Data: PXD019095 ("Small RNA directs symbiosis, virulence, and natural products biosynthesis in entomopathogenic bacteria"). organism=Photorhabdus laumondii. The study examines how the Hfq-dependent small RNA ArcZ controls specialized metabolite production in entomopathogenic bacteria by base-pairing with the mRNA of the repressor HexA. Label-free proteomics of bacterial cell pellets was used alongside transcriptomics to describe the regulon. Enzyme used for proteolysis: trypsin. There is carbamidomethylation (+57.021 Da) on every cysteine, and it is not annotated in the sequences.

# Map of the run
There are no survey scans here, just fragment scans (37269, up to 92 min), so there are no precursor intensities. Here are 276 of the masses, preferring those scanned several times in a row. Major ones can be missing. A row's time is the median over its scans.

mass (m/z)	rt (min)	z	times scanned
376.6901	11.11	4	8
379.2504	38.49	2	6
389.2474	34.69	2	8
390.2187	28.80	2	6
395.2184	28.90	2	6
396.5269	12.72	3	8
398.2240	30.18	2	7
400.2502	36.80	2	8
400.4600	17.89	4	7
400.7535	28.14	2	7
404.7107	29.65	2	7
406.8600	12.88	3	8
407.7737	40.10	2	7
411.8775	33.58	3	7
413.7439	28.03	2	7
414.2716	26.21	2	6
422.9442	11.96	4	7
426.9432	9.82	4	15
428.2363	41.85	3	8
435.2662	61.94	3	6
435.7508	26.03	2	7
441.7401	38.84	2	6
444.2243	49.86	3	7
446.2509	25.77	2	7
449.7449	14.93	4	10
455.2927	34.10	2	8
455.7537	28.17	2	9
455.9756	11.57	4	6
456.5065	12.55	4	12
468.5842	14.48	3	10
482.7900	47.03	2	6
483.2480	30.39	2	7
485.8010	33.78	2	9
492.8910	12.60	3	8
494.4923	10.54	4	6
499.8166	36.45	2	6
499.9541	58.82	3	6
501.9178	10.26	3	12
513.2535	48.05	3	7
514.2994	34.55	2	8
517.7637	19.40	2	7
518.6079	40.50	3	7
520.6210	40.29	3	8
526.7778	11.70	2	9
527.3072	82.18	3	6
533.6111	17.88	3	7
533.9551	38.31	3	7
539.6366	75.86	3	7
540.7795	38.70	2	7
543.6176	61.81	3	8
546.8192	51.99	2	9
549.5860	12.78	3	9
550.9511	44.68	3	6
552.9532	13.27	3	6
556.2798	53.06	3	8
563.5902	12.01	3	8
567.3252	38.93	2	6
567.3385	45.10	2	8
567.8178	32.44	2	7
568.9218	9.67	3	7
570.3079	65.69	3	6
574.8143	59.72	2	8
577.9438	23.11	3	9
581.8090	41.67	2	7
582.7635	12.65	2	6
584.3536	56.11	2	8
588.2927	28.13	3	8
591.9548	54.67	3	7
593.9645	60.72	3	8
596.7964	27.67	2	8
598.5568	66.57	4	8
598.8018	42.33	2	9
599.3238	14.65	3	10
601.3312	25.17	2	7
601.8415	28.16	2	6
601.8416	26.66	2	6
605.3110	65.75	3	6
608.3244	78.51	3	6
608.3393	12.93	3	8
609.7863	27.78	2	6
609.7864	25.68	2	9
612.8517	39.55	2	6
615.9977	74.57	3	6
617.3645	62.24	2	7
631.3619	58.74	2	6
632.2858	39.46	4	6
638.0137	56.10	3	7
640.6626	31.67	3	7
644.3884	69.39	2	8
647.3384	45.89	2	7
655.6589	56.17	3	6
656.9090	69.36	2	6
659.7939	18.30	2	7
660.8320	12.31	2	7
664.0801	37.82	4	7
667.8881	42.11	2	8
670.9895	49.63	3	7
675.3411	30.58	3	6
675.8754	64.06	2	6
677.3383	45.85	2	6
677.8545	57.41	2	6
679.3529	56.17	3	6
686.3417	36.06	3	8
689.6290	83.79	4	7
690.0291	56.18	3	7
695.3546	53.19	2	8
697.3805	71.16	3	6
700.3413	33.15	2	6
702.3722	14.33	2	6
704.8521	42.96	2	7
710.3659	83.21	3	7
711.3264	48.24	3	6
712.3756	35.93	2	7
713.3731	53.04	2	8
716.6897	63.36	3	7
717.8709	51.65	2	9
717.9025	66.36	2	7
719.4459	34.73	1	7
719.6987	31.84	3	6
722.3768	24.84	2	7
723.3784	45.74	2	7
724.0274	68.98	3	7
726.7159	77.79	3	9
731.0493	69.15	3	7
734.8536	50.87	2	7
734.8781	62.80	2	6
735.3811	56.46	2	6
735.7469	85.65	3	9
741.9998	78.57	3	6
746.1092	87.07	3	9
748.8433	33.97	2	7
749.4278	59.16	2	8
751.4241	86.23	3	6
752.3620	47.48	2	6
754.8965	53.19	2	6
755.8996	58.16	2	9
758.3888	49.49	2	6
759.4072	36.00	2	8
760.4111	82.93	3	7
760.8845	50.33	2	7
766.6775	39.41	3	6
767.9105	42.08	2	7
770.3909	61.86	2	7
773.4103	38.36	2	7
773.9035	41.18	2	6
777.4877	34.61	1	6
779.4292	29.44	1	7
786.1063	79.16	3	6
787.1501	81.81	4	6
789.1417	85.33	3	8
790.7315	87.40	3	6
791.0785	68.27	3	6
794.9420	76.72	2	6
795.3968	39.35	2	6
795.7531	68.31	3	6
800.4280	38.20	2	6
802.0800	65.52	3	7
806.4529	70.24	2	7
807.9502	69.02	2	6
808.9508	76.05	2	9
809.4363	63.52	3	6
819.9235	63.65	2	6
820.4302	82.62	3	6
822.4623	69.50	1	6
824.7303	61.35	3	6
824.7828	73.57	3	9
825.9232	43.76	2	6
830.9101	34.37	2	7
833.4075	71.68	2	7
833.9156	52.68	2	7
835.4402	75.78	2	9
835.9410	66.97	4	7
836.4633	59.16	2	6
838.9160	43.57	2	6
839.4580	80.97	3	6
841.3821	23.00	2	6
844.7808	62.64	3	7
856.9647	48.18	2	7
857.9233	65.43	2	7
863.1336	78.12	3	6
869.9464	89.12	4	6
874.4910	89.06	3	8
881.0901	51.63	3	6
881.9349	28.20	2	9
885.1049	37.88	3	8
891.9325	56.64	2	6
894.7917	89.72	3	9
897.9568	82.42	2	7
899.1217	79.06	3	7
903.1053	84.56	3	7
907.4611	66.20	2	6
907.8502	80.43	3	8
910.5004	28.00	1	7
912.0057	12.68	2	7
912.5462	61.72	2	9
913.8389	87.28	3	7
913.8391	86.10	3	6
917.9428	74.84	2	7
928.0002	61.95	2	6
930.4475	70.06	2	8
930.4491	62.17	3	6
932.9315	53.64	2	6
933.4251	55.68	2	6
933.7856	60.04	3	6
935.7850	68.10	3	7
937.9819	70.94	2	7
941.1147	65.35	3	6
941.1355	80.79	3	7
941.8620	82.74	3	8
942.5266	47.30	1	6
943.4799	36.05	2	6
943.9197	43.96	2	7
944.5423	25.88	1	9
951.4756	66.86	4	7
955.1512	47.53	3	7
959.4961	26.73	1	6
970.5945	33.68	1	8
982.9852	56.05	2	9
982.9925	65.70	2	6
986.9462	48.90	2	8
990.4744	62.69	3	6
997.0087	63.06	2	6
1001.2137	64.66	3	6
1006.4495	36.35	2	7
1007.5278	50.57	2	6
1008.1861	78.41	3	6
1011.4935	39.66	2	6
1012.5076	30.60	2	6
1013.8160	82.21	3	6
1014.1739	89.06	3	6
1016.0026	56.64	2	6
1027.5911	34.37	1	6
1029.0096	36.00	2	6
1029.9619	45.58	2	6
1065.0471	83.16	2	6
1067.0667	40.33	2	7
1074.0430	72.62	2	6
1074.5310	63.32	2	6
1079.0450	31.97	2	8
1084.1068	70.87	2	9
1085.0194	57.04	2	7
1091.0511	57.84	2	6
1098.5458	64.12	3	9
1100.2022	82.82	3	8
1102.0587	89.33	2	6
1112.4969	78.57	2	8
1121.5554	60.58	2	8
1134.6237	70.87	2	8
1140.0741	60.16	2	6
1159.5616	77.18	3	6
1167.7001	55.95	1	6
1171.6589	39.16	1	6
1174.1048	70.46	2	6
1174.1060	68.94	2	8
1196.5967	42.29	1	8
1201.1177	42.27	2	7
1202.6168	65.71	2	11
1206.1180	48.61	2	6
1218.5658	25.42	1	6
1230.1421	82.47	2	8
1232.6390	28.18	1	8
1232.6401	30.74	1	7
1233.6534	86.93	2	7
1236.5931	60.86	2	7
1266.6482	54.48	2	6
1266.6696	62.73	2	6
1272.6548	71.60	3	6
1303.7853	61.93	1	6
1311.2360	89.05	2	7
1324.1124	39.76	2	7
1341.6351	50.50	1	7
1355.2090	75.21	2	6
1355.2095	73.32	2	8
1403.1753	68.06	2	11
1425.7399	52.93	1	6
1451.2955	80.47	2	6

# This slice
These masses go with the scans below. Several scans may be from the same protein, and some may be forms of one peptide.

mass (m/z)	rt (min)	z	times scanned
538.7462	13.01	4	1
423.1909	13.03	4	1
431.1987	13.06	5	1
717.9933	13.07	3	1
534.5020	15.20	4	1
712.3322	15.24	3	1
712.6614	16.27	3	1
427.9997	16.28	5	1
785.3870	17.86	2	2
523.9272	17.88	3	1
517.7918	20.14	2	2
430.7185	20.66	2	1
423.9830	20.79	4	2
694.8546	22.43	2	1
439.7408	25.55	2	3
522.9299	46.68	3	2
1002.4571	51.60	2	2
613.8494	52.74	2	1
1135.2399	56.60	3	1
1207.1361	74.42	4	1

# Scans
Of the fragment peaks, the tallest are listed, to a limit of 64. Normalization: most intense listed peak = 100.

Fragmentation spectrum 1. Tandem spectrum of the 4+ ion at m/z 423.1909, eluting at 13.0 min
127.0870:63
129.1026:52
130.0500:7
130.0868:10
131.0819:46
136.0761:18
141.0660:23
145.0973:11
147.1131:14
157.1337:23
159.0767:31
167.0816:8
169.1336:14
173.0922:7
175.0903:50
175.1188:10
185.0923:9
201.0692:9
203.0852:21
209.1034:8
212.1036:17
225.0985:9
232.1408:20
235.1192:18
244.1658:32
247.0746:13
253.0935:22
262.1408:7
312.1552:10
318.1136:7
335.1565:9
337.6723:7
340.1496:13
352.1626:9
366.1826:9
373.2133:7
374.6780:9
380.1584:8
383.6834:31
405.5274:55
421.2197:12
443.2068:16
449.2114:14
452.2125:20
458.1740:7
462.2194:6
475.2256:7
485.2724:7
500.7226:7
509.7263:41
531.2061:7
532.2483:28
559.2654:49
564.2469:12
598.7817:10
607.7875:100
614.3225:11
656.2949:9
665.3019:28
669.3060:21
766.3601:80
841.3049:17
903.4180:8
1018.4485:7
Peaks accounted for: -
Potential peptides: unknown

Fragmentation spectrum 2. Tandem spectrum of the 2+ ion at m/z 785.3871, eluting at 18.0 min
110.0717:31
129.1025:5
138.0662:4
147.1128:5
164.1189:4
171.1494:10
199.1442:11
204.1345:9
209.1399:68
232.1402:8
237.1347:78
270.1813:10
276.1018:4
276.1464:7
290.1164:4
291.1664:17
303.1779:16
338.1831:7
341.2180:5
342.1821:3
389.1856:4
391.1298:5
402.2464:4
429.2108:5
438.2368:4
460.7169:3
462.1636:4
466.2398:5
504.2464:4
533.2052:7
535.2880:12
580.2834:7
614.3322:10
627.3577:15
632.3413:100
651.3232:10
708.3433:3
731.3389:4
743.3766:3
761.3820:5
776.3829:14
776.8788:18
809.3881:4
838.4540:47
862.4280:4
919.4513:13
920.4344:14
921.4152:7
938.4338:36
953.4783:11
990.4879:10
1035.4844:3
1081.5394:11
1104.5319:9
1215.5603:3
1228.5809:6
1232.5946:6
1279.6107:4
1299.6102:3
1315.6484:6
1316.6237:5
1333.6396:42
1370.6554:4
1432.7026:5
Peaks accounted for:
  110.0717 immonium H
  129.1025 y1-18
  147.1128 y1
  204.1345 y2
  209.1399 a2
  237.1347 b2
  291.1664 y3
  338.1831 b3
  342.1821 PPF internal
  389.1856 PFSG internal
  429.2108 PPFS internal
  438.2368 y4
  460.7169 b9-18^2
  466.2398 b4
  535.2880 y5
  580.2834 b5
  614.3322 y6-18
  632.3413 y6
  651.3232 b6
  708.3433 b7
  743.3766 y7-18
  761.3820 y7
  776.3829 parent-18^2
  776.8788 parent-17^2
  809.3881 b8
  862.4280 y8
  919.4513 y9
  921.4152 b9-17
  938.4338 b9
  990.4879 y10
  1035.4844 b10
  1104.5319 y11
  1215.5603 y12-17
  1232.5946 y12
  1279.6107 b12
  1316.6237 y13-17
  1333.6396 y13
  1432.7026 y14
Potential peptides:
1. HVTQNAGTEPPFSGK [high]
Protein: Peptide methionine sulfoxide reductase MsrB (msrB, Q7N400)

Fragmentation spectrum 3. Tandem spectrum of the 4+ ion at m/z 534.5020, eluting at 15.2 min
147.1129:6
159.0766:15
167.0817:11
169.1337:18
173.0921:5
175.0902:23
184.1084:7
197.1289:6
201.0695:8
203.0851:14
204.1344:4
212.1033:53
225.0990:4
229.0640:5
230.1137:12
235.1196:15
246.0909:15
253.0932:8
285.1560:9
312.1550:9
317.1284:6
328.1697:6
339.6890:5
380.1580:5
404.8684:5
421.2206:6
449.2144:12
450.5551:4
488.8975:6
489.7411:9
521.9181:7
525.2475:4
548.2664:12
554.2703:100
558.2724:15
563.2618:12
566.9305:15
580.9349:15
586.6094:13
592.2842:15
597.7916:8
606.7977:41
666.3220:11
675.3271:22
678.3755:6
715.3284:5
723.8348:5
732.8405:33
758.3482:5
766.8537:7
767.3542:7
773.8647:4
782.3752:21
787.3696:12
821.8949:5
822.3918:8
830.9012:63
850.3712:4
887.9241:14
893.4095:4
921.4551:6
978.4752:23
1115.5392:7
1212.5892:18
Peaks accounted for:
  147.1129 y1
  159.0766 b2
  169.1337 PV-28 internal
  173.0921 TA internal
  175.0902 AM-28 internal
  197.1289 PV internal
  203.0851 AM internal
  204.1344 y2
  212.1033 b3-18
  225.0990 DH-28 internal
  230.1137 b3
  235.1196 HP internal
  246.0909 MN internal
  253.0932 DH internal
  312.1550 PVD internal
  317.1284 AMN internal
  328.1697 GRN internal
  339.6890 y6^2
  404.8684 y12^3
  449.2144 PVDH internal
  450.5551 y13^3
  488.8975 y14^3
  489.7411 y10^2
  521.9181 y15^3
  554.2703 y16^3
  558.2724 y11^2
  592.2842 y17^3
  597.7916 y12-18^2
  606.7977 y12^2
  666.3220 y13-18^2
  675.3271 y13^2
  678.3755 y6
  723.8348 y14-18^2
  732.8405 y14^2
  773.8647 y15-17^2
  782.3752 y15^2
  821.8949 y16-18^2
  822.3918 y16-17^2
  830.9012 y16^2
  887.9241 y17^2
  921.4551 y9
  978.4752 y10
  1115.5392 y11
  1212.5892 y12
Potential peptides:
1. GTAMNPVDHPHGGGEGRNFGK [high]
Protein: Large ribosomal subunit protein uL2 (rplB, Q7MYF4)

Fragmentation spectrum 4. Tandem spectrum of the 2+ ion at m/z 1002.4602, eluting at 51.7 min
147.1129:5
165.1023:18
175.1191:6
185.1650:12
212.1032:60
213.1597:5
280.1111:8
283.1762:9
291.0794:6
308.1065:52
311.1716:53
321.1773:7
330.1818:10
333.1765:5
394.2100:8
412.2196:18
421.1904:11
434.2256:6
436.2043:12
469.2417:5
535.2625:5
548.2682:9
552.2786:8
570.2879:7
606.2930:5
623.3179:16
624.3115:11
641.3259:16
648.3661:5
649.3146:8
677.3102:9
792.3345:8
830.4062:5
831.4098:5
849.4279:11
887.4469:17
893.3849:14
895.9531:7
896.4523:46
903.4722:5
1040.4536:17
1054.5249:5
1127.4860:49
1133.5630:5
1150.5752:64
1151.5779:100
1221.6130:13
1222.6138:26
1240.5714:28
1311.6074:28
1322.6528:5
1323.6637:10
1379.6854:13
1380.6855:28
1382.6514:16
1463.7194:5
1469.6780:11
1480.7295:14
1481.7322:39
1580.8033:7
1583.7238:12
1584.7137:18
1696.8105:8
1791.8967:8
Peaks accounted for:
  147.1129 y1
  280.1111 a2
  308.1065 b2
  333.1765 y3
  421.1904 b3
  434.2256 y4
  548.2682 y5
  677.3102 y6
  792.3345 y7
  893.3849 y8
  1040.4536 y9
  1127.4860 y10
  1240.5714 y11
  1311.6074 y12
  1382.6514 y13
  1469.6780 y14
  1583.7238 y15
  1584.7137 y15 isotope
  1696.8105 y16
Potential peptides:
1. FCINSAALSFTDENTGEK [high]
Protein: Peptide methionine sulfoxide reductase MsrB (msrB, Q7N400)
Apparently also in the isolation window: VIPNVTGTAPGFSLNVDSSK [z=2] - b2 213.1597, y3 321.1773, y4 436.2043, y6 649.3146, y8 849.4279, y11 1150.5752, y12 1221.6130, y13 1322.6528, y14 1379.6854, y15 1480.7295

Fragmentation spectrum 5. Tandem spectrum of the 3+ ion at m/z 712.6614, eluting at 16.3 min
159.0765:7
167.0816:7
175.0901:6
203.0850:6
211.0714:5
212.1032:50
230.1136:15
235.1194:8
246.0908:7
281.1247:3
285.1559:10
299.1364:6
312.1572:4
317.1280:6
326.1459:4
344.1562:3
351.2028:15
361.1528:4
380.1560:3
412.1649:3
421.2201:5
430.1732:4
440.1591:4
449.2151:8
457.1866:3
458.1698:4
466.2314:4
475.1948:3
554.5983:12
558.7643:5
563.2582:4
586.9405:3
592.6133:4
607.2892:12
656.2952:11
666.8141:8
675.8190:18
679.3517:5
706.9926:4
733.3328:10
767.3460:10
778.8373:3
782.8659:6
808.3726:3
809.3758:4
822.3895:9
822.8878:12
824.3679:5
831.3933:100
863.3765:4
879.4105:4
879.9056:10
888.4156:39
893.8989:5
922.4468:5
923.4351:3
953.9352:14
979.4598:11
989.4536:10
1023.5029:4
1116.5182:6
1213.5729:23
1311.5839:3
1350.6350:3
Compared with scan 3, the neutral mass is about 0.98 Da heavier. The peaks in common include scan 3's b2 and b3. Moved by the same mass, divided by the ion's charge: that scan's y6 to 679.3517, y9 to 922.4468, y10 to 979.4598, y11 to 1116.5182, y11^2 to 558.7643.
Peaks accounted for:
  159.0765 b2
  175.0901 AM-28 internal
  203.0850 AM internal
  212.1032 b3-18
  230.1136 b3
  235.1194 HP internal
  246.0908 MN internal
  312.1572 PVD internal
  317.1280 AMN internal
  351.2028 y3
  361.1528 b4
  449.2151 PVDH internal
  457.1866 b5-18
  458.1698 b5-17
  466.2314 y4
  475.1948 b5
  558.7643 y11^2
  607.2892 y12^2
  666.8141 y13-18^2
  675.8190 y13^2
  679.3517 y6
  706.9926 parent-17^3
  733.3328 y14^2
  782.8659 y15^2
  822.3895 y16-18^2
  822.8878 y16-17^2
  831.3933 y16^2
  879.4105 y17-18^2
  879.9056 y17-17^2
  888.4156 y17^2
  922.4468 y9
  923.4351 y9 isotope
  953.9352 y18^2
  979.4598 y10
  989.4536 y19^2
  1116.5182 y11
  1213.5729 y12
  1350.6350 y13
Potential peptides:
1. GTAMNPVDHPHGGGEGRN[Deamidated]FGK [high]
Protein: Large ribosomal subunit protein uL2 (rplB, Q7MYF4)

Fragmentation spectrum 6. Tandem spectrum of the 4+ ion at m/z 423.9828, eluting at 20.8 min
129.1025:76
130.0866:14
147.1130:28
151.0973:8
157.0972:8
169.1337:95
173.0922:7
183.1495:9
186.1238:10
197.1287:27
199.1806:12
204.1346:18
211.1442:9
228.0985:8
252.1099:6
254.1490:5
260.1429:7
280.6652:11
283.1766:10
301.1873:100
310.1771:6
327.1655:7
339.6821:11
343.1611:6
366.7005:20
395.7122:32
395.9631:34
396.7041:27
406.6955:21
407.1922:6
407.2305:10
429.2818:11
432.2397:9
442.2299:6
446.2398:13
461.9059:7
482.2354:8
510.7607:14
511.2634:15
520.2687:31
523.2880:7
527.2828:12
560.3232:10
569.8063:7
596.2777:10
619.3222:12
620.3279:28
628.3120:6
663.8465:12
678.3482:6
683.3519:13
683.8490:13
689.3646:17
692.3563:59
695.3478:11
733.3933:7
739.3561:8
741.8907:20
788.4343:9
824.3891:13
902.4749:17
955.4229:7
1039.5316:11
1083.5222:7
Peaks accounted for:
  129.1025 y1-18
  130.0866 y1-17
  147.1130 y1
  151.0973 y3^2
  157.0972 VG internal
  169.1337 PV-28 internal
  183.1495 a2
  186.1238 y2-18
  197.1287 PV internal
  204.1346 y2
  211.1442 b2
  252.1099 HN internal
  254.1490 PVG internal
  260.1429 MK internal
  280.6652 y5^2
  283.1766 y3-18
  301.1873 y3
  343.1611 NVE internal
  395.7122 y15^4
  395.9631 y15^4 isotope
  429.2818 y4
  442.2299 PVGST internal
  461.9059 y13^3
  511.2634 y9-18^2
  520.2687 y9^2
  527.2828 y15^3
  560.3232 y5
  569.8063 y10^2
  620.3279 y11^2
  663.8465 y12^2
  683.3519 y13-18^2
  683.8490 y13-17^2
  689.3646 y6
  692.3563 y13^2
  741.8907 y14^2
  788.4343 y7
  902.4749 y8
  1039.5316 y9
Potential peptides:
1. IPVGSTVHNVEMKPGK [high]
Protein: Large ribosomal subunit protein uL2 (rplB, Q7MYF4)

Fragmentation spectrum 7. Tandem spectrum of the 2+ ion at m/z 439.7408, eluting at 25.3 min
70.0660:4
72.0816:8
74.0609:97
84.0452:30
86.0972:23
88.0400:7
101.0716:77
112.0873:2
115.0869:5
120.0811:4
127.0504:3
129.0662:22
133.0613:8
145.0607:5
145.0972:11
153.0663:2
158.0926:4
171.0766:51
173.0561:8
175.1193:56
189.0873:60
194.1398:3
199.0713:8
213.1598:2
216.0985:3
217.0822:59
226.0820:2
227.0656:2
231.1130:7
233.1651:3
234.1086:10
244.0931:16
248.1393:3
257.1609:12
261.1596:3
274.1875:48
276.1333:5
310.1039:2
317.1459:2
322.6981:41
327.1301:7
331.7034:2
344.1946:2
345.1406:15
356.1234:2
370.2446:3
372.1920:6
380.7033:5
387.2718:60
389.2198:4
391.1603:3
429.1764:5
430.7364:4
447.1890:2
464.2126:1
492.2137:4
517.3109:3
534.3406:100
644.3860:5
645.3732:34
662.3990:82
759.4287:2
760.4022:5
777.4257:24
Peaks accounted for:
  72.0816 immonium V
  74.0609 a1
  84.0452 immonium Q-17
  86.0972 immonium L/I
  88.0400 immonium D
  101.0716 immonium Q
  112.0873 immonium R-17
  120.0811 immonium F
  158.0926 y1-17
  175.1193 y1
  189.0873 a2
  199.0713 b2-18
  213.1598 IV internal
  216.0985 DQ-28 internal
  217.0822 b2
  233.1651 FI-28 internal
  244.0931 DQ internal
  248.1393 QF-28 internal
  257.1609 y2-17
  261.1596 FI internal
  274.1875 y2
  276.1333 QF internal
  317.1459 a3
  327.1301 b3-18
  331.7034 y5^2
  345.1406 b3
  370.2446 y3-17
  380.7033 y6-17^2
  387.2718 y3
  389.2198 y6^2
  391.1603 DQF internal
  430.7364 parent-18^2
  464.2126 a4
  492.2137 b4
  517.3109 y4-17
  534.3406 y4
  645.3732 y5-17
  662.3990 y5
  760.4022 y6-17
  777.4257 y6
Potential peptides:
1. TDQFIVR [high]
Protein: Large ribosomal subunit protein uL2 (rplB, Q7MYF4)

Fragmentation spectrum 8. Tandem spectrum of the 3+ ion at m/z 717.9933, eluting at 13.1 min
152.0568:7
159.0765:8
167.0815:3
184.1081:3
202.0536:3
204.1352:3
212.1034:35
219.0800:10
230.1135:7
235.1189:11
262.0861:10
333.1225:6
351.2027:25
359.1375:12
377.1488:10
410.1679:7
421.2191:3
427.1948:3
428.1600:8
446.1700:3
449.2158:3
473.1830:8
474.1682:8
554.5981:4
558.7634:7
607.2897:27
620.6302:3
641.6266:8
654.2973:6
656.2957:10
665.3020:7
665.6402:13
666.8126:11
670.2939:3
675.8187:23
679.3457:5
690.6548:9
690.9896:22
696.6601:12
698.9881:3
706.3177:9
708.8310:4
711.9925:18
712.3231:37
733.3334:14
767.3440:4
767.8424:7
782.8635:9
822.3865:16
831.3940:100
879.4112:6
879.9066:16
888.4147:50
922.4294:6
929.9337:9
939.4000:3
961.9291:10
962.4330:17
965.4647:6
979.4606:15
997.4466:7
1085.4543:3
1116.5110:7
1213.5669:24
Relative to scan 5, the neutral mass is about 16.00 Da heavier. Recurring here: that scan's y11^2, y12, y12^2, y13^2, y14^2, y15^2, y16^2 and y17^2. Moved by the same mass, divided by the ion's charge: that scan's b4 to 377.1488, y18^2 to 961.9291, y19^2 to 997.4466.
Peaks accounted for:
  159.0765 b2
  204.1352 y2
  212.1034 b3-18
  219.0800 AM[Oxidation] internal
  230.1135 b3
  235.1189 HP internal
  262.0861 M[Oxidation]N internal
  333.1225 AM[Oxidation]N internal
  351.2027 y3
  359.1375 b4-18
  377.1488 b4
  427.1948 b5-64
  449.2158 PVDH internal
  473.1830 b5-18
  474.1682 b5-17
  558.7634 y11^2
  607.2897 y12^2
  641.6266 y18^3
  665.3020 y19^3
  665.6402 y19^3 isotope
  666.8126 y13-18^2
  675.8187 y13^2
  679.3457 y6
  696.6601 parent-64^3
  698.9881 y20^3
  711.9925 parent-18^3
  712.3231 parent-17^3
  733.3334 y14^2
  782.8635 y15^2
  822.3865 y16-18^2
  831.3940 y16^2
  879.4112 y17-18^2
  879.9066 y17-17^2
  888.4147 y17^2
  922.4294 y9
  929.9337 y18-64^2
  939.4000 b9
  961.9291 y18^2
  962.4330 y10-17
  965.4647 y19-64^2
  979.4606 y10
  997.4466 y19^2
  1116.5110 y11
  1213.5669 y12
Potential peptides:
1. GTAM[Oxidation]NPVDHPHGGGEGRN[Deamidated]FGK [fairly high]
Protein: Large ribosomal subunit protein uL2 (rplB, Q7MYF4)

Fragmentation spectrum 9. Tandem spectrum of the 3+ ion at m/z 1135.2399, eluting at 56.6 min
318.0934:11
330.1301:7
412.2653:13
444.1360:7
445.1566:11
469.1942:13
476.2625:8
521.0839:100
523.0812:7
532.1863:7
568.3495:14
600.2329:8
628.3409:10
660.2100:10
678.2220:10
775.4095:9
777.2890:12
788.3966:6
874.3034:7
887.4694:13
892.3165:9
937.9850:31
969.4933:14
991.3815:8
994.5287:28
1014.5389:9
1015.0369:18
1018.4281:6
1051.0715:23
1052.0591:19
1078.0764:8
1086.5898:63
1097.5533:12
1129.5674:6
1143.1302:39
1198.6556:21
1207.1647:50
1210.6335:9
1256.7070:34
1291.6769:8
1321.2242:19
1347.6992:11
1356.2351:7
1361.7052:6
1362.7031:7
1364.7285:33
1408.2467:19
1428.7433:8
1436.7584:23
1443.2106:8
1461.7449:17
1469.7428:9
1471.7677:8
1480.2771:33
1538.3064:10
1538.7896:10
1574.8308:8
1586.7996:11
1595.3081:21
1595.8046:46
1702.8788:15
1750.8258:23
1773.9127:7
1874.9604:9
Peaks accounted for: -
Potential peptides: none found

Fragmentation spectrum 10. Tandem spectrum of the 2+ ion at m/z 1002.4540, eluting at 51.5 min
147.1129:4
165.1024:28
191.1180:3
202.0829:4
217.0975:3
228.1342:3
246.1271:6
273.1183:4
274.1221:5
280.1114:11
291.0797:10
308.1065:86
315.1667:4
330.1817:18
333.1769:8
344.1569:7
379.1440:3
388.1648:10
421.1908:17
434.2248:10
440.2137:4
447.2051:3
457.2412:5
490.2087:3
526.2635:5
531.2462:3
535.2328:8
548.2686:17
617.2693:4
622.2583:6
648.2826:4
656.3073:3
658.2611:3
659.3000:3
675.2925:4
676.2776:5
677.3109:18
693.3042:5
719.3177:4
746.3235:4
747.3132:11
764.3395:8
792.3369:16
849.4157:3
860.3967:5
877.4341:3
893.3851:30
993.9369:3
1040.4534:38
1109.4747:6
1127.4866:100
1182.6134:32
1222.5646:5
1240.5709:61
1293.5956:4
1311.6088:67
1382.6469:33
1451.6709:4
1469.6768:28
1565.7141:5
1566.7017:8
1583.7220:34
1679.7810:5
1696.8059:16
The same precursor as scan 4 and at about the same time. Shared peaks include that scan's y9, y10, y11, y12, y13, y14, y15 and y16.
Peaks accounted for:
  147.1129 y1
  202.0829 NS internal
  228.1342 IN internal
  246.1271 CI-28 internal
  273.1183 NSA internal
  274.1221 CI internal
  280.1114 a2
  308.1065 b2
  315.1667 y3-18
  333.1769 y3
  344.1569 NSAA internal
  388.1648 CIN internal
  421.1908 b3
  434.2248 y4
  531.2462 y5-17
  535.2328 b4
  548.2686 y5
  656.3073 y12^2
  659.3000 y6-18
  675.2925 b6-18
  676.2776 b6-17
  677.3109 y6
  693.3042 b6
  746.3235 b7-18
  747.3132 b7-17
  764.3395 b7
  792.3369 y7
  860.3967 b8-17
  893.3851 y8
  993.9369 parent-17^2
  1040.4534 y9
  1109.4747 y10-18
  1127.4866 y10
  1222.5646 y11-18
  1240.5709 y11
  1293.5956 y12-18
  1311.6088 y12
  1382.6469 y13
  1451.6709 y14-18
  1469.6768 y14
  1565.7141 y15-18
  1566.7017 y15-17
  1583.7220 y15
  1679.7810 y16-17
  1696.8059 y16
Potential peptides:
1. FCINSAALSFTDENTGEK [high]
Protein: Peptide methionine sulfoxide reductase MsrB (msrB, Q7N400)

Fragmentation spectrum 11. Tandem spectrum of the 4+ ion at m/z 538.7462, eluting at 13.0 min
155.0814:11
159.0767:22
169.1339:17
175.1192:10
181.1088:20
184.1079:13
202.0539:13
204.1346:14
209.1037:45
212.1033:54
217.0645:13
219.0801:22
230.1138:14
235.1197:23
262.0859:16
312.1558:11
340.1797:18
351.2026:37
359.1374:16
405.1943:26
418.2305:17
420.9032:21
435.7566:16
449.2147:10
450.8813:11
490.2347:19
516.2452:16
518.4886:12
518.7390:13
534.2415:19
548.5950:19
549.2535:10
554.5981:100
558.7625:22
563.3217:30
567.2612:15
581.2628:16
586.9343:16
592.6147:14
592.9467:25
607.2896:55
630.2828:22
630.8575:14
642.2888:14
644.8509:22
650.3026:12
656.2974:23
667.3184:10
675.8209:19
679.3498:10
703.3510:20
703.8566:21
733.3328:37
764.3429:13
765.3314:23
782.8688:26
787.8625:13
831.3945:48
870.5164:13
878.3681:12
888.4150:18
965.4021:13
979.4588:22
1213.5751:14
The same neutral mass as scan 8, at another charge and at about the same time. Shared peaks include that scan's y11^2, y12, y12^2, y13^2, y14^2, y15^2, y16^2 and y17^2.
Peaks accounted for:
  159.0767 b2
  204.1346 y2
  212.1033 b3-18
  219.0801 AM[Oxidation] internal
  230.1138 b3
  235.1197 HP internal
  262.0859 M[Oxidation]N internal
  312.1558 PVD internal
  340.1797 y6^2
  351.2026 y3
  359.1374 b4-18
  405.1943 y12^3
  449.2147 PVDH internal
  450.8813 y13^3
  490.2347 y10^2
  534.2415 parent-18^4
  554.5981 y16^3
  558.7625 y11^2
  592.6147 y17^3
  592.9467 y17^3 isotope
  607.2896 y12^2
  675.8209 y13^2
  679.3498 y6
  733.3328 y14^2
  782.8688 y15^2
  831.3945 y16^2
  888.4150 y17^2
  979.4588 y10
  1213.5751 y12
Potential peptides:
1. GTAM[Oxidation]NPVDHPHGGGEGRN[Deamidated]FGK [fairly high]
Protein: Large ribosomal subunit protein uL2 (rplB, Q7MYF4)

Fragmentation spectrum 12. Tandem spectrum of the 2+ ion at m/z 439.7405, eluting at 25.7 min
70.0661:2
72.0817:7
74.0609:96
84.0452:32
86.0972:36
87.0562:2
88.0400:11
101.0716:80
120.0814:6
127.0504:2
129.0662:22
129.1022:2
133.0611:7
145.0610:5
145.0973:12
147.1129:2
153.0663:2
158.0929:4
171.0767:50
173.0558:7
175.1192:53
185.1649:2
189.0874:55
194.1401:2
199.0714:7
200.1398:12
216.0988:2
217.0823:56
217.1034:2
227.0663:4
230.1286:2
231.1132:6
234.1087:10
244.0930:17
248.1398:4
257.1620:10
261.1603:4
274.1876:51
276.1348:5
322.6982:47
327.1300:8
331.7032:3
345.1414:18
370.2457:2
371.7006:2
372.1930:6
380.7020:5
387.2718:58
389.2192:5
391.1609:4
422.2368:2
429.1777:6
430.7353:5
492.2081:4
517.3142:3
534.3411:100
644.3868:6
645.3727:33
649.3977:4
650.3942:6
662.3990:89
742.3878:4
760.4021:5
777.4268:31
Same precursor as scan 7 and at about the same time. The peaks in common include scan 7's y1, y2, y3, y4, y5, y5^2, y6 and y6^2.
Peaks accounted for:
  72.0817 immonium V
  74.0609 a1
  84.0452 immonium Q-17
  86.0972 immonium L/I
  88.0400 immonium D
  101.0716 immonium Q
  120.0814 immonium F
  158.0929 y1-17
  175.1192 y1
  189.0874 a2
  199.0714 b2-18
  216.0988 DQ-28 internal
  217.0823 b2
  244.0930 DQ internal
  248.1398 QF-28 internal
  257.1620 y2-17
  261.1603 FI internal
  274.1876 y2
  276.1348 QF internal
  327.1300 b3-18
  331.7032 y5^2
  345.1414 b3
  370.2457 y3-17
  380.7020 y6-17^2
  387.2718 y3
  389.2192 y6^2
  391.1609 DQF internal
  430.7353 parent-18^2
  492.2081 b4
  517.3142 y4-17
  534.3411 y4
  645.3727 y5-17
  662.3990 y5
  760.4021 y6-17
  777.4268 y6
Potential peptides:
1. TDQFIVR [high]
Protein: Large ribosomal subunit protein uL2 (rplB, Q7MYF4)

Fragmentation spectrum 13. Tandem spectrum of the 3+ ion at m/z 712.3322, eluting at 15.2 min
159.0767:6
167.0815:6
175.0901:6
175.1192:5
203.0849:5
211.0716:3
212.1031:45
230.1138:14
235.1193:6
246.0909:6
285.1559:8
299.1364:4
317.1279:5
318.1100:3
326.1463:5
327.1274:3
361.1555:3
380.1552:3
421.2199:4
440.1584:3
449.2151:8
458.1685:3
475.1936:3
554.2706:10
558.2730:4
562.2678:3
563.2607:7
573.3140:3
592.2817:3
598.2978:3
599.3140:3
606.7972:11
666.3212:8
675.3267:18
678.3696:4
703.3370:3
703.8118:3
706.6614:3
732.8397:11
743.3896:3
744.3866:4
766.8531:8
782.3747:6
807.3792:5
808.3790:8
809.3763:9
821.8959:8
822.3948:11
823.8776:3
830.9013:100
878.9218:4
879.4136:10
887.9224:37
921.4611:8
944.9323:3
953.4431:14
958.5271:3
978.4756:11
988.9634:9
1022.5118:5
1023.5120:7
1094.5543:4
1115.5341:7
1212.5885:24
The same neutral mass as scan 3, in a different charge state and at about the same time. The peaks in common include that scan's y11^2, y12, y12^2, y13^2, y14^2, y15^2, y16^2 and y17^2.
Peaks accounted for:
  159.0767 b2
  175.0901 AM-28 internal
  203.0849 AM internal
  212.1031 b3-18
  230.1138 b3
  235.1193 HP internal
  246.0909 MN internal
  317.1279 AMN internal
  361.1555 b4
  449.2151 PVDH internal
  458.1685 b5-17
  475.1936 b5
  558.2730 y11^2
  606.7972 y12^2
  666.3212 y13-18^2
  675.3267 y13^2
  678.3696 y6
  706.6614 parent-17^3
  732.8397 y14^2
  782.3747 y15^2
  821.8959 y16-18^2
  822.3948 y16-17^2
  830.9013 y16^2
  878.9218 y17-18^2
  879.4136 y17-17^2
  887.9224 y17^2
  921.4611 y9
  944.9323 y18-17^2
  953.4431 y18^2
  978.4756 y10
  988.9634 y19^2
  1115.5341 y11
  1212.5885 y12
Potential peptides:
1. GTAMNPVDHPHGGGEGRNFGK [high]
Protein: Large ribosomal subunit protein uL2 (rplB, Q7MYF4)

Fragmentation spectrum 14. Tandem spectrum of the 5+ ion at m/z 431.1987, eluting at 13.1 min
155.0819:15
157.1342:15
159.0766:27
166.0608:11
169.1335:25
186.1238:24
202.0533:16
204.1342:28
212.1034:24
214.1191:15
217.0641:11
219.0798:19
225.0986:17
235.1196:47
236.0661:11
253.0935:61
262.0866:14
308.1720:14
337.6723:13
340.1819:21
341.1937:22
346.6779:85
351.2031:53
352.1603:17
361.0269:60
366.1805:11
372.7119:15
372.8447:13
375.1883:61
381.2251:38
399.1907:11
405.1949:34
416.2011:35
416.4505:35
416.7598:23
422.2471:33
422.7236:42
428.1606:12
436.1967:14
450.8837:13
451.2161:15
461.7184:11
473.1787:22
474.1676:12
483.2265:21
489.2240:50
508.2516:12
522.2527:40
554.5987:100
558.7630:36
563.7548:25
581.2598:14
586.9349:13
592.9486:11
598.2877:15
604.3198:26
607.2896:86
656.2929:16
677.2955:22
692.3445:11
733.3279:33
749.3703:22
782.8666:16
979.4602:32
Same neutral mass as scan 8, at another charge and at about the same time. The peaks in common include that scan's b2, y2, y3, y10, y11^2, y12^2, y14^2 and y15^2.
Peaks accounted for:
  159.0766 b2
  186.1238 y2-18
  204.1342 y2
  212.1034 b3-18
  340.1819 y6^2
  351.2031 y3
  352.1603 VDH internal
  372.8447 y11^3
  405.1949 y12^3
  450.8837 y13^3
  451.2161 y13^3 isotope
  461.7184 y9^2
  473.1787 b5-18
  474.1676 b5-17
  489.2240 y14^3
  554.5987 y16^3
  558.7630 y11^2
  598.2877 y12-18^2
  607.2896 y12^2
  733.3279 y14^2
  782.8666 y15^2
  979.4602 y10
Potential peptides:
1. GTAM[Oxidation]NPVDHPHGGGEGRN[Deamidated]FGK [fairly high]
2. GTAM[Oxidation]NPVDHPHGGGEGR[Deamidated]NFGK [very low]
Too few site-determining ions to place the modification firmly.
Protein: Large ribosomal subunit protein uL2 (rplB, Q7MYF4)

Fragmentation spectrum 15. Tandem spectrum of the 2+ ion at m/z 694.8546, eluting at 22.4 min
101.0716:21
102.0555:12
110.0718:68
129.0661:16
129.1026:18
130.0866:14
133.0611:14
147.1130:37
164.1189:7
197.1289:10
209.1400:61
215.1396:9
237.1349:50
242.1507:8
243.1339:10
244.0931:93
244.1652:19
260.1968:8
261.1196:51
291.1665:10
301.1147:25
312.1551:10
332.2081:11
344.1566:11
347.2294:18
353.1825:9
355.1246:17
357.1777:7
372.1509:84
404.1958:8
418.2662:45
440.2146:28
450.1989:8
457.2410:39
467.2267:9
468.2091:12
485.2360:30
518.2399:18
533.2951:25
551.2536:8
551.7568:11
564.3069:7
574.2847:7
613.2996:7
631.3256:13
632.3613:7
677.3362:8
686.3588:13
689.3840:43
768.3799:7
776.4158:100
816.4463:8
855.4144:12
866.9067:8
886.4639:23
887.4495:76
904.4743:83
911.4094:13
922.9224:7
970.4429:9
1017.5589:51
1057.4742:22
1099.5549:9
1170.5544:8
Peaks accounted for:
  101.0716 a2
  129.0661 b2
  129.1026 y1-18
  130.0866 y1-17
  147.1130 y1
  242.1507 QI internal
  244.0931 b3
  260.1968 y2
  301.1147 GDQ internal
  344.1566 a4
  347.2294 y3
  355.1246 b4-17
  357.1777 DQI internal
  372.1509 b4
  418.2662 y4
  457.2410 a5
  467.2267 b5-18
  468.2091 b5-17
  485.2360 b5
  533.2951 y5
  564.3069 y11-18^2
  613.2996 b6
  632.3613 y6
  689.3840 y7
  776.4158 y8
  886.4639 y9-18
  887.4495 y9-17
  904.4743 y9
  1017.5589 y10
Potential peptides:
1. AGDQIQSGVDASIK [high]
Protein: Large ribosomal subunit protein uL2 (rplB, Q7MYF4)
Apparently also in the isolation window: HVLEESSELSDSHINCPK [z=3] - b2 237.1349, y2 244.1652, y3 404.1958, y4 518.2399, y5 631.3256, y6 768.3799, y7 855.4144, b8 911.4094, y8 970.4429, y9 1057.4742, y10 1170.5544

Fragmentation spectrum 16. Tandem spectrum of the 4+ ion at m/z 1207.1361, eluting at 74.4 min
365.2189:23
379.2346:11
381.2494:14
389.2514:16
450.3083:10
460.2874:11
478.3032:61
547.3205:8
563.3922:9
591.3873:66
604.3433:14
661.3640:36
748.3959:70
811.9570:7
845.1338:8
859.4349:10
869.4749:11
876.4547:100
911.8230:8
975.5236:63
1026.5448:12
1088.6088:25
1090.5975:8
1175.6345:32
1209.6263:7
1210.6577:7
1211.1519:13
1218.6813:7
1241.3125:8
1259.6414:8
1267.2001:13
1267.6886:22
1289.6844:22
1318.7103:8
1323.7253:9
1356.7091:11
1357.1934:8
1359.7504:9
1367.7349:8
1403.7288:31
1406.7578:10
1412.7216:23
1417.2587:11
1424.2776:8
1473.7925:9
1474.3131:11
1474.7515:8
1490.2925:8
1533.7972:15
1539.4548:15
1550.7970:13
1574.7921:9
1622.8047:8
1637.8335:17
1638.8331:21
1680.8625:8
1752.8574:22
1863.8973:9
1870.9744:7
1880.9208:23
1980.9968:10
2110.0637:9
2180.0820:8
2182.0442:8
Peaks accounted for: -
Potential peptides: unknown

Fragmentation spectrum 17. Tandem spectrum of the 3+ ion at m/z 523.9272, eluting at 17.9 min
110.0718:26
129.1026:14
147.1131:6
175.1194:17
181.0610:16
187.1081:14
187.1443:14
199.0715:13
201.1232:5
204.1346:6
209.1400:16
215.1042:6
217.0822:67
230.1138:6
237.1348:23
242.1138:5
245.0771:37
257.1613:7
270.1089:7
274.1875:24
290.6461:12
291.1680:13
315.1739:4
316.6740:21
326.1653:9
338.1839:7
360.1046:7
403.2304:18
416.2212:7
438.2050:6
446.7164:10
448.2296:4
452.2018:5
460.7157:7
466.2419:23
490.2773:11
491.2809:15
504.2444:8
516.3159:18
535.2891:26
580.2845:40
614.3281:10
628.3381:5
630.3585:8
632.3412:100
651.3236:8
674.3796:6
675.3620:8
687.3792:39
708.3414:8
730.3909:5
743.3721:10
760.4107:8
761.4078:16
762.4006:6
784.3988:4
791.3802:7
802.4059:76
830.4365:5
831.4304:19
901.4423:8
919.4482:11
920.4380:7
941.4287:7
Same neutral mass as scan 2, at another charge and at about the same time. Shared peaks include scan 2's b6, b7, y1, y2, y3, y5, y6 and y9.
Peaks accounted for:
  110.0718 immonium H
  129.1026 y1-18
  147.1131 y1
  187.1081 y2-17
  201.1232 VT internal
  204.1346 y2
  209.1400 a2
  230.1138 TQ internal
  237.1348 b2
  290.6461 b5^2
  291.1680 y3
  316.6740 y6^2
  326.1653 b6^2
  338.1839 b3
  448.2296 b4-18
  460.7157 b9-18^2
  466.2419 b4
  535.2891 y5
  580.2845 b5
  614.3281 y6-18
  632.3412 y6
  651.3236 b6
  708.3414 b7
  743.3721 y7-18
  791.3802 b8-18
  901.4423 y9-18
  919.4482 y9
  920.4380 y9 isotope
Potential peptides:
1. HVTQNAGTEPPFSGK [high]
Protein: Peptide methionine sulfoxide reductase MsrB (msrB, Q7N400)

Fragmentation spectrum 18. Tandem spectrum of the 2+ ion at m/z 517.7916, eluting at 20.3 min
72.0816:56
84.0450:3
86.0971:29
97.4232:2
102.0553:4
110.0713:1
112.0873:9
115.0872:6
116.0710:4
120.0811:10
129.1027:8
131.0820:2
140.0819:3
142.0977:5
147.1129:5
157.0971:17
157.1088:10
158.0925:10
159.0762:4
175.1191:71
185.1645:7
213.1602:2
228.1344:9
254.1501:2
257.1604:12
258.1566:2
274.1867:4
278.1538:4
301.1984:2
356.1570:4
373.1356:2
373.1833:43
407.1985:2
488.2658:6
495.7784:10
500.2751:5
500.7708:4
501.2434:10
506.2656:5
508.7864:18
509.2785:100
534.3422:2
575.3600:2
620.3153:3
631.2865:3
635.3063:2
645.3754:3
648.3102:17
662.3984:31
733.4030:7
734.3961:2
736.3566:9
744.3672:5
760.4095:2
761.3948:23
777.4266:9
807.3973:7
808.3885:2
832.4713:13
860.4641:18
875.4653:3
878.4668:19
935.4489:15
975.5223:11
Against scan 7, this peptide measures about 156.10 Da heavier. Shared peaks include that scan's y1, y2, y4, y5 and y6. Moved by the same mass: scan 7's b2 to 373.1833 (b3 here), b3 to 501.2434 (b4 here), b4 to 648.3102 (b5 here).
Peaks accounted for:
  72.0816 immonium V
  84.0450 immonium Q-17
  86.0971 immonium L/I
  112.0873 immonium R-17
  120.0811 immonium F
  157.1088 y1-18
  158.0925 y1-17
  175.1191 y1
  185.1645 IV-28 internal
  213.1602 IV internal
  257.1604 y2-17
  258.1566 b2
  274.1867 y2
  356.1570 b3-17
  373.1833 b3
  501.2434 b4
  508.7864 parent-18^2
  509.2785 parent-17^2
  534.3422 y4
  620.3153 a5
  631.2865 b5-17
  645.3754 y5-17
  648.3102 b5
  662.3984 y5
  733.4030 a6
  734.3961 a6 isotope
  744.3672 b6-17
  761.3948 b6
  777.4266 y6
  832.4713 a7
  860.4641 b7
  878.4668 y7
Potential peptides:
1. RTDQFIVR [high]
Protein: Large ribosomal subunit protein uL2 (rplB, Q7MYF4)
Apparently also in the isolation window: VGAATEVEMK [z=2] - y1 147.1129, b2 157.0971, b3 228.1344, y2 278.1538, y3 407.1985, y4 506.2656, y5 635.3063, y6 736.3566, y7 807.3973, y9 935.4489

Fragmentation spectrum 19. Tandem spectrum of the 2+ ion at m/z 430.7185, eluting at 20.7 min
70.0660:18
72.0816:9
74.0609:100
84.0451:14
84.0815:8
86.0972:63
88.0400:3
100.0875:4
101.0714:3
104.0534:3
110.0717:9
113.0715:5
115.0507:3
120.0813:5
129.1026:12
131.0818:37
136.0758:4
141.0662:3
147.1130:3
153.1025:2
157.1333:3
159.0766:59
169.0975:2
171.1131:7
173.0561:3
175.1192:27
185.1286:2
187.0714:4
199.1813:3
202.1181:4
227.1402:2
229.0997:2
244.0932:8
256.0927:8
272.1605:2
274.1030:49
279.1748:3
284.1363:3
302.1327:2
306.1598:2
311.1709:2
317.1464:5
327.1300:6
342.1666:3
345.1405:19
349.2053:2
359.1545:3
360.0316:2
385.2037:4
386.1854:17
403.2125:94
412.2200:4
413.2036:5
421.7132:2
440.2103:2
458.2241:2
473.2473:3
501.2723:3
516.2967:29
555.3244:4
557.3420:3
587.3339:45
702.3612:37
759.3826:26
Peaks accounted for:
  70.0660 immonium P
  74.0609 a1
  86.0972 immonium L/I
  104.0534 immonium M
  131.0818 a2
  141.0662 b2-18
  157.1333 AL-28 internal
  159.0766 b2
  173.0561 GN[Deamidated] internal
  175.1192 y1
  185.1286 AL internal
  187.0714 N[Deamidated]A internal
  229.0997 PM internal
  244.0932 GN[Deamidated]A internal
  256.0927 b3-18
  274.1030 b3
  306.1598 y2
  317.1464 a4
  327.1300 b4-18
  345.1405 b4
  385.2037 y3-18
  386.1854 y3-17
  403.2125 y3
  421.7132 parent-18^2
  440.2103 b5-18
  458.2241 b5
  516.2967 y4
  587.3339 y5
  702.3612 y6
  759.3826 y7
Potential peptides:
1. TGN[Deamidated]ALPMR [high]
Protein: Large ribosomal subunit protein uL2 (rplB, Q7MYF4)

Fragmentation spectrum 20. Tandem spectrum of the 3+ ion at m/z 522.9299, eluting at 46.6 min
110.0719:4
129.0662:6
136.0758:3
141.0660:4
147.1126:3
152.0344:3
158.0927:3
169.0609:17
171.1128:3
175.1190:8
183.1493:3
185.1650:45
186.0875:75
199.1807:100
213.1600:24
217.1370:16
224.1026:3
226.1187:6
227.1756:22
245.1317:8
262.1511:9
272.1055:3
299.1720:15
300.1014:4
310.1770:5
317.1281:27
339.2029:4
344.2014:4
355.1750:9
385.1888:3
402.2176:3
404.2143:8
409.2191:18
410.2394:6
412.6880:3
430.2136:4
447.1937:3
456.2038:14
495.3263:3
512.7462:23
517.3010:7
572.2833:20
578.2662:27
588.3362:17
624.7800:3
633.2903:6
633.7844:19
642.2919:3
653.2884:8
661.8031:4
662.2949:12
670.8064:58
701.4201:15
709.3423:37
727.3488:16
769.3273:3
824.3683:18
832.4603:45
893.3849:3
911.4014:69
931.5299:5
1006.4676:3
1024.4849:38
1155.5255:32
Peaks accounted for:
  110.0719 immonium H
  136.0758 immonium Y
  158.0927 y1-17
  171.1128 LG internal
  175.1190 y1
  186.0875 GQ internal
  199.1807 a2
  217.1370 ML-28 internal
  227.1756 b2
  245.1317 ML internal
  262.1511 y2
  299.1720 LGQ internal
  317.1281 GQM internal
  355.1750 y5^2
  409.2191 y3
  412.6880 y6^2
  430.2136 LGQM internal
  447.1937 y7-18^2
  456.2038 y7^2
  512.7462 y8^2
  572.2833 y4
  578.2662 y9^2
  633.2903 y10-18^2
  633.7844 y10-17^2
  642.2919 y10^2
  661.8031 y11-18^2
  662.2949 y11-17^2
  670.8064 y11^2
  709.3423 y5
  727.3488 y12^2
  824.3683 y6
  893.3849 y7-18
  911.4014 y7
  1006.4676 y8-18
  1024.4849 y8
  1155.5255 y9
Potential peptides:
1. LLGQMLSDHYFSR [fairly high]
Apparently also in the isolation window: LVMLALGAEK [z=2] - y1 147.1126, b2 213.1600, b3 344.2014, y4 404.2143, y5 517.3010, y6 588.3362, y7 701.4201, y8 832.4603, y9 931.5299

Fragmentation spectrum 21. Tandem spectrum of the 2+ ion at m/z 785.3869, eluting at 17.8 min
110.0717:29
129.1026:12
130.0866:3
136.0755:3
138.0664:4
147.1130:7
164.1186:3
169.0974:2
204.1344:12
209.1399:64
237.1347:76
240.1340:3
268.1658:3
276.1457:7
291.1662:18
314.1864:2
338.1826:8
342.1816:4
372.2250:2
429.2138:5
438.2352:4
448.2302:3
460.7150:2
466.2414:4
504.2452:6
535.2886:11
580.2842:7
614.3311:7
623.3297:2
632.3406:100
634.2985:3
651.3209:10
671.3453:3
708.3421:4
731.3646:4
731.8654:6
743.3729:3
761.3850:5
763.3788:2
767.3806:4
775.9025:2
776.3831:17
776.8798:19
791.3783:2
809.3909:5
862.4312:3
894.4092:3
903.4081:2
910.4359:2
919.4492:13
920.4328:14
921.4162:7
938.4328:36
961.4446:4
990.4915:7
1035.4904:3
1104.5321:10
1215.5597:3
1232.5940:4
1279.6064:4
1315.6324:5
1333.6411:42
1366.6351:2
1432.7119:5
Same precursor as scan 2 and at about the same time. The peaks in common include scan 2's y7, y8, y9, y10, y11, y12, y13 and y14.
Peaks accounted for:
  110.0717 immonium H
  129.1026 y1-18
  130.0866 y1-17
  147.1130 y1
  204.1344 y2
  209.1399 a2
  237.1347 b2
  291.1662 y3
  338.1826 b3
  342.1816 PPF internal
  429.2138 PPFS internal
  438.2352 y4
  448.2302 b4-18
  460.7150 b9-18^2
  466.2414 b4
  535.2886 y5
  580.2842 b5
  614.3311 y6-18
  623.3297 a6
  632.3406 y6
  634.2985 b6-17
  651.3209 b6
  708.3421 b7
  743.3729 y7-18
  761.3850 y7
  776.3831 parent-18^2
  776.8798 parent-17^2
  791.3783 b8-18
  809.3909 b8
  862.4312 y8
  910.4359 a9
  919.4492 y9
  938.4328 b9
  990.4915 y10
  1035.4904 b10
  1104.5321 y11
  1215.5597 y12-17
  1232.5940 y12
  1279.6064 b12
  1315.6324 y13-18
  1333.6411 y13
  1366.6351 b13
  1432.7119 y14
Potential peptides:
1. HVTQNAGTEPPFSGK [high]
Protein: Peptide methionine sulfoxide reductase MsrB (msrB, Q7N400)

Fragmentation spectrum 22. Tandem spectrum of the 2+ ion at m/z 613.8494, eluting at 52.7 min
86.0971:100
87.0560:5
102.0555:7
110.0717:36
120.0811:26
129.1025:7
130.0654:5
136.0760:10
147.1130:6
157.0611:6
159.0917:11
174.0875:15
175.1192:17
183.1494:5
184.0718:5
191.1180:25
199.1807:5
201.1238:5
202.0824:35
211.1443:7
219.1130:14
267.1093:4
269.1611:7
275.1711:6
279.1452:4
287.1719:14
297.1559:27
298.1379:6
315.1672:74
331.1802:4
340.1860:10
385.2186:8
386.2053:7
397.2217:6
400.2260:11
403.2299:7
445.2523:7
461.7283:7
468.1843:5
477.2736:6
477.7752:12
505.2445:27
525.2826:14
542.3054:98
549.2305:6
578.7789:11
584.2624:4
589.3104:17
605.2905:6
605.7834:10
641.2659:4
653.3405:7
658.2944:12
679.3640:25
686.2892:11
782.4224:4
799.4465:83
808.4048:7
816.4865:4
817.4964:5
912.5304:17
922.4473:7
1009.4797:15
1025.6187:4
Peaks accounted for:
  86.0971 immonium L/I
  87.0560 a1
  129.1025 y1-18
  147.1130 y1
  159.0917 immonium W
  174.0875 a2
  183.1494 LP-28 internal
  184.0718 b2-18
  201.1238 SL internal
  202.0824 b2
  211.1443 LP internal
  275.1711 y2
  287.1719 a3
  297.1559 b3-18
  298.1379 b3-17
  315.1672 b3
  385.2186 y3-18
  386.2053 y3-17
  397.2217 PLW internal
  400.2260 y6^2
  403.2299 y3
  525.2826 PLWQ internal
  589.3104 y4
  653.3405 PLWQQ internal
  782.4224 y6-17
  799.4465 y6
  912.5304 y7
  1025.6187 y8
Potential peptides:
1. NSLLPLWQQK [high]
Protein: Lipid asymmetry maintenance protein MlaB (mlaB, A0A6L9JMP5)

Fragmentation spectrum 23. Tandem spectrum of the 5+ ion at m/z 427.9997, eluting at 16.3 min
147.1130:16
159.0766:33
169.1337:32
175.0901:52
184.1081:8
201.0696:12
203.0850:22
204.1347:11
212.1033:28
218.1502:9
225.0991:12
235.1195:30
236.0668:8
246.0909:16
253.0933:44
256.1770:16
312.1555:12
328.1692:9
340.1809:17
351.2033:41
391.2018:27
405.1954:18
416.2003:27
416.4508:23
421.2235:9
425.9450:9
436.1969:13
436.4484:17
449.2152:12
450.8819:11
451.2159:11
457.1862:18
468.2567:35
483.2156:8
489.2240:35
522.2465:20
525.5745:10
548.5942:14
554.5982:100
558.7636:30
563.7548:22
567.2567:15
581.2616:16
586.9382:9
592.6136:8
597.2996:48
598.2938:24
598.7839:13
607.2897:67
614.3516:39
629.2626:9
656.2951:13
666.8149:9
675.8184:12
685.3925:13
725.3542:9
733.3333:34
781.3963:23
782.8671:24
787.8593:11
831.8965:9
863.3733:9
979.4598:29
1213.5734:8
The same neutral mass as scan 5, at another charge and at about the same time. Shared peaks include scan 5's y3, y10, y11^2, y12, y12^2, y13^2, y14^2 and y15^2.
Peaks accounted for:
  147.1130 y1
  159.0766 b2
  175.0901 AM-28 internal
  203.0850 AM internal
  204.1347 y2
  212.1033 b3-18
  225.0991 DH-28 internal
  235.1195 HP internal
  246.0909 MN internal
  253.0933 DH internal
  312.1555 PVD internal
  340.1809 y6^2
  351.2033 y3
  405.1954 y12^3
  449.2152 PVDH internal
  450.8819 y13^3
  451.2159 y13^3 isotope
  457.1862 b5-18
  489.2240 y14^3
  522.2465 y15^3
  554.5982 y16^3
  558.7636 y11^2
  592.6136 y17^3
  607.2897 y12^2
  666.8149 y13-18^2
  675.8184 y13^2
  733.3333 y14^2
  782.8671 y15^2
  979.4598 y10
  1213.5734 y12
Potential peptides:
1. GTAMNPVDHPHGGGEGRN[Deamidated]FGK [fairly high]
Protein: Large ribosomal subunit protein uL2 (rplB, Q7MYF4)

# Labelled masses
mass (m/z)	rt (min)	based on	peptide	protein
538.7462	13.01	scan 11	GTAM[Oxidation]NPVDHPHGGGEGRN[Deamidated]FGK	rplB
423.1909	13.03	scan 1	unassigned	-
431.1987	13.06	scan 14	GTAM[Oxidation]NPVDHPHGGGEGRN[Deamidated]FGK (site uncertain)	rplB
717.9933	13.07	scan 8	GTAM[Oxidation]NPVDHPHGGGEGRN[Deamidated]FGK	rplB
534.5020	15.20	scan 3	GTAMNPVDHPHGGGEGRNFGK	rplB
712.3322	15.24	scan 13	GTAMNPVDHPHGGGEGRNFGK	rplB
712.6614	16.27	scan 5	GTAMNPVDHPHGGGEGRN[Deamidated]FGK	rplB
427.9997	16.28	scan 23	GTAMNPVDHPHGGGEGRN[Deamidated]FGK	rplB
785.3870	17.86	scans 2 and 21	HVTQNAGTEPPFSGK	msrB
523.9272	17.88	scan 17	HVTQNAGTEPPFSGK	msrB
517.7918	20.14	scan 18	RTDQFIVR	rplB
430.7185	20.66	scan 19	TGN[Deamidated]ALPMR	rplB
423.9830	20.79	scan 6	IPVGSTVHNVEMKPGK	rplB
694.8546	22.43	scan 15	AGDQIQSGVDASIK	rplB
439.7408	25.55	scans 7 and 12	TDQFIVR	rplB
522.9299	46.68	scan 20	LLGQMLSDHYFSR	-
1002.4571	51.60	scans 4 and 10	FCINSAALSFTDENTGEK	msrB
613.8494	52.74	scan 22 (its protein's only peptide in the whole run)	NSLLPLWQQK	mlaB (rests on one peptide)
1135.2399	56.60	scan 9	unassigned	-
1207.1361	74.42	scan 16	unassigned	-

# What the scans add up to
- Scans 2, 4, 10, 17 and 21: 2 peptides of Peptide methionine sulfoxide reductase MsrB (msrB, Q7N400). These scans cover residues 19-33 and 116-133 of its 136 residues.
- Scans 3, 5, 6, 7, 8, 11, 12, 13, 14, 15, 18, 19 and 23: 6 peptides of Large ribosomal subunit protein uL2 (rplB, Q7MYF4). These scans cover residues 112-133, 135-150, 222-242 and 262-269 of its 274 residues.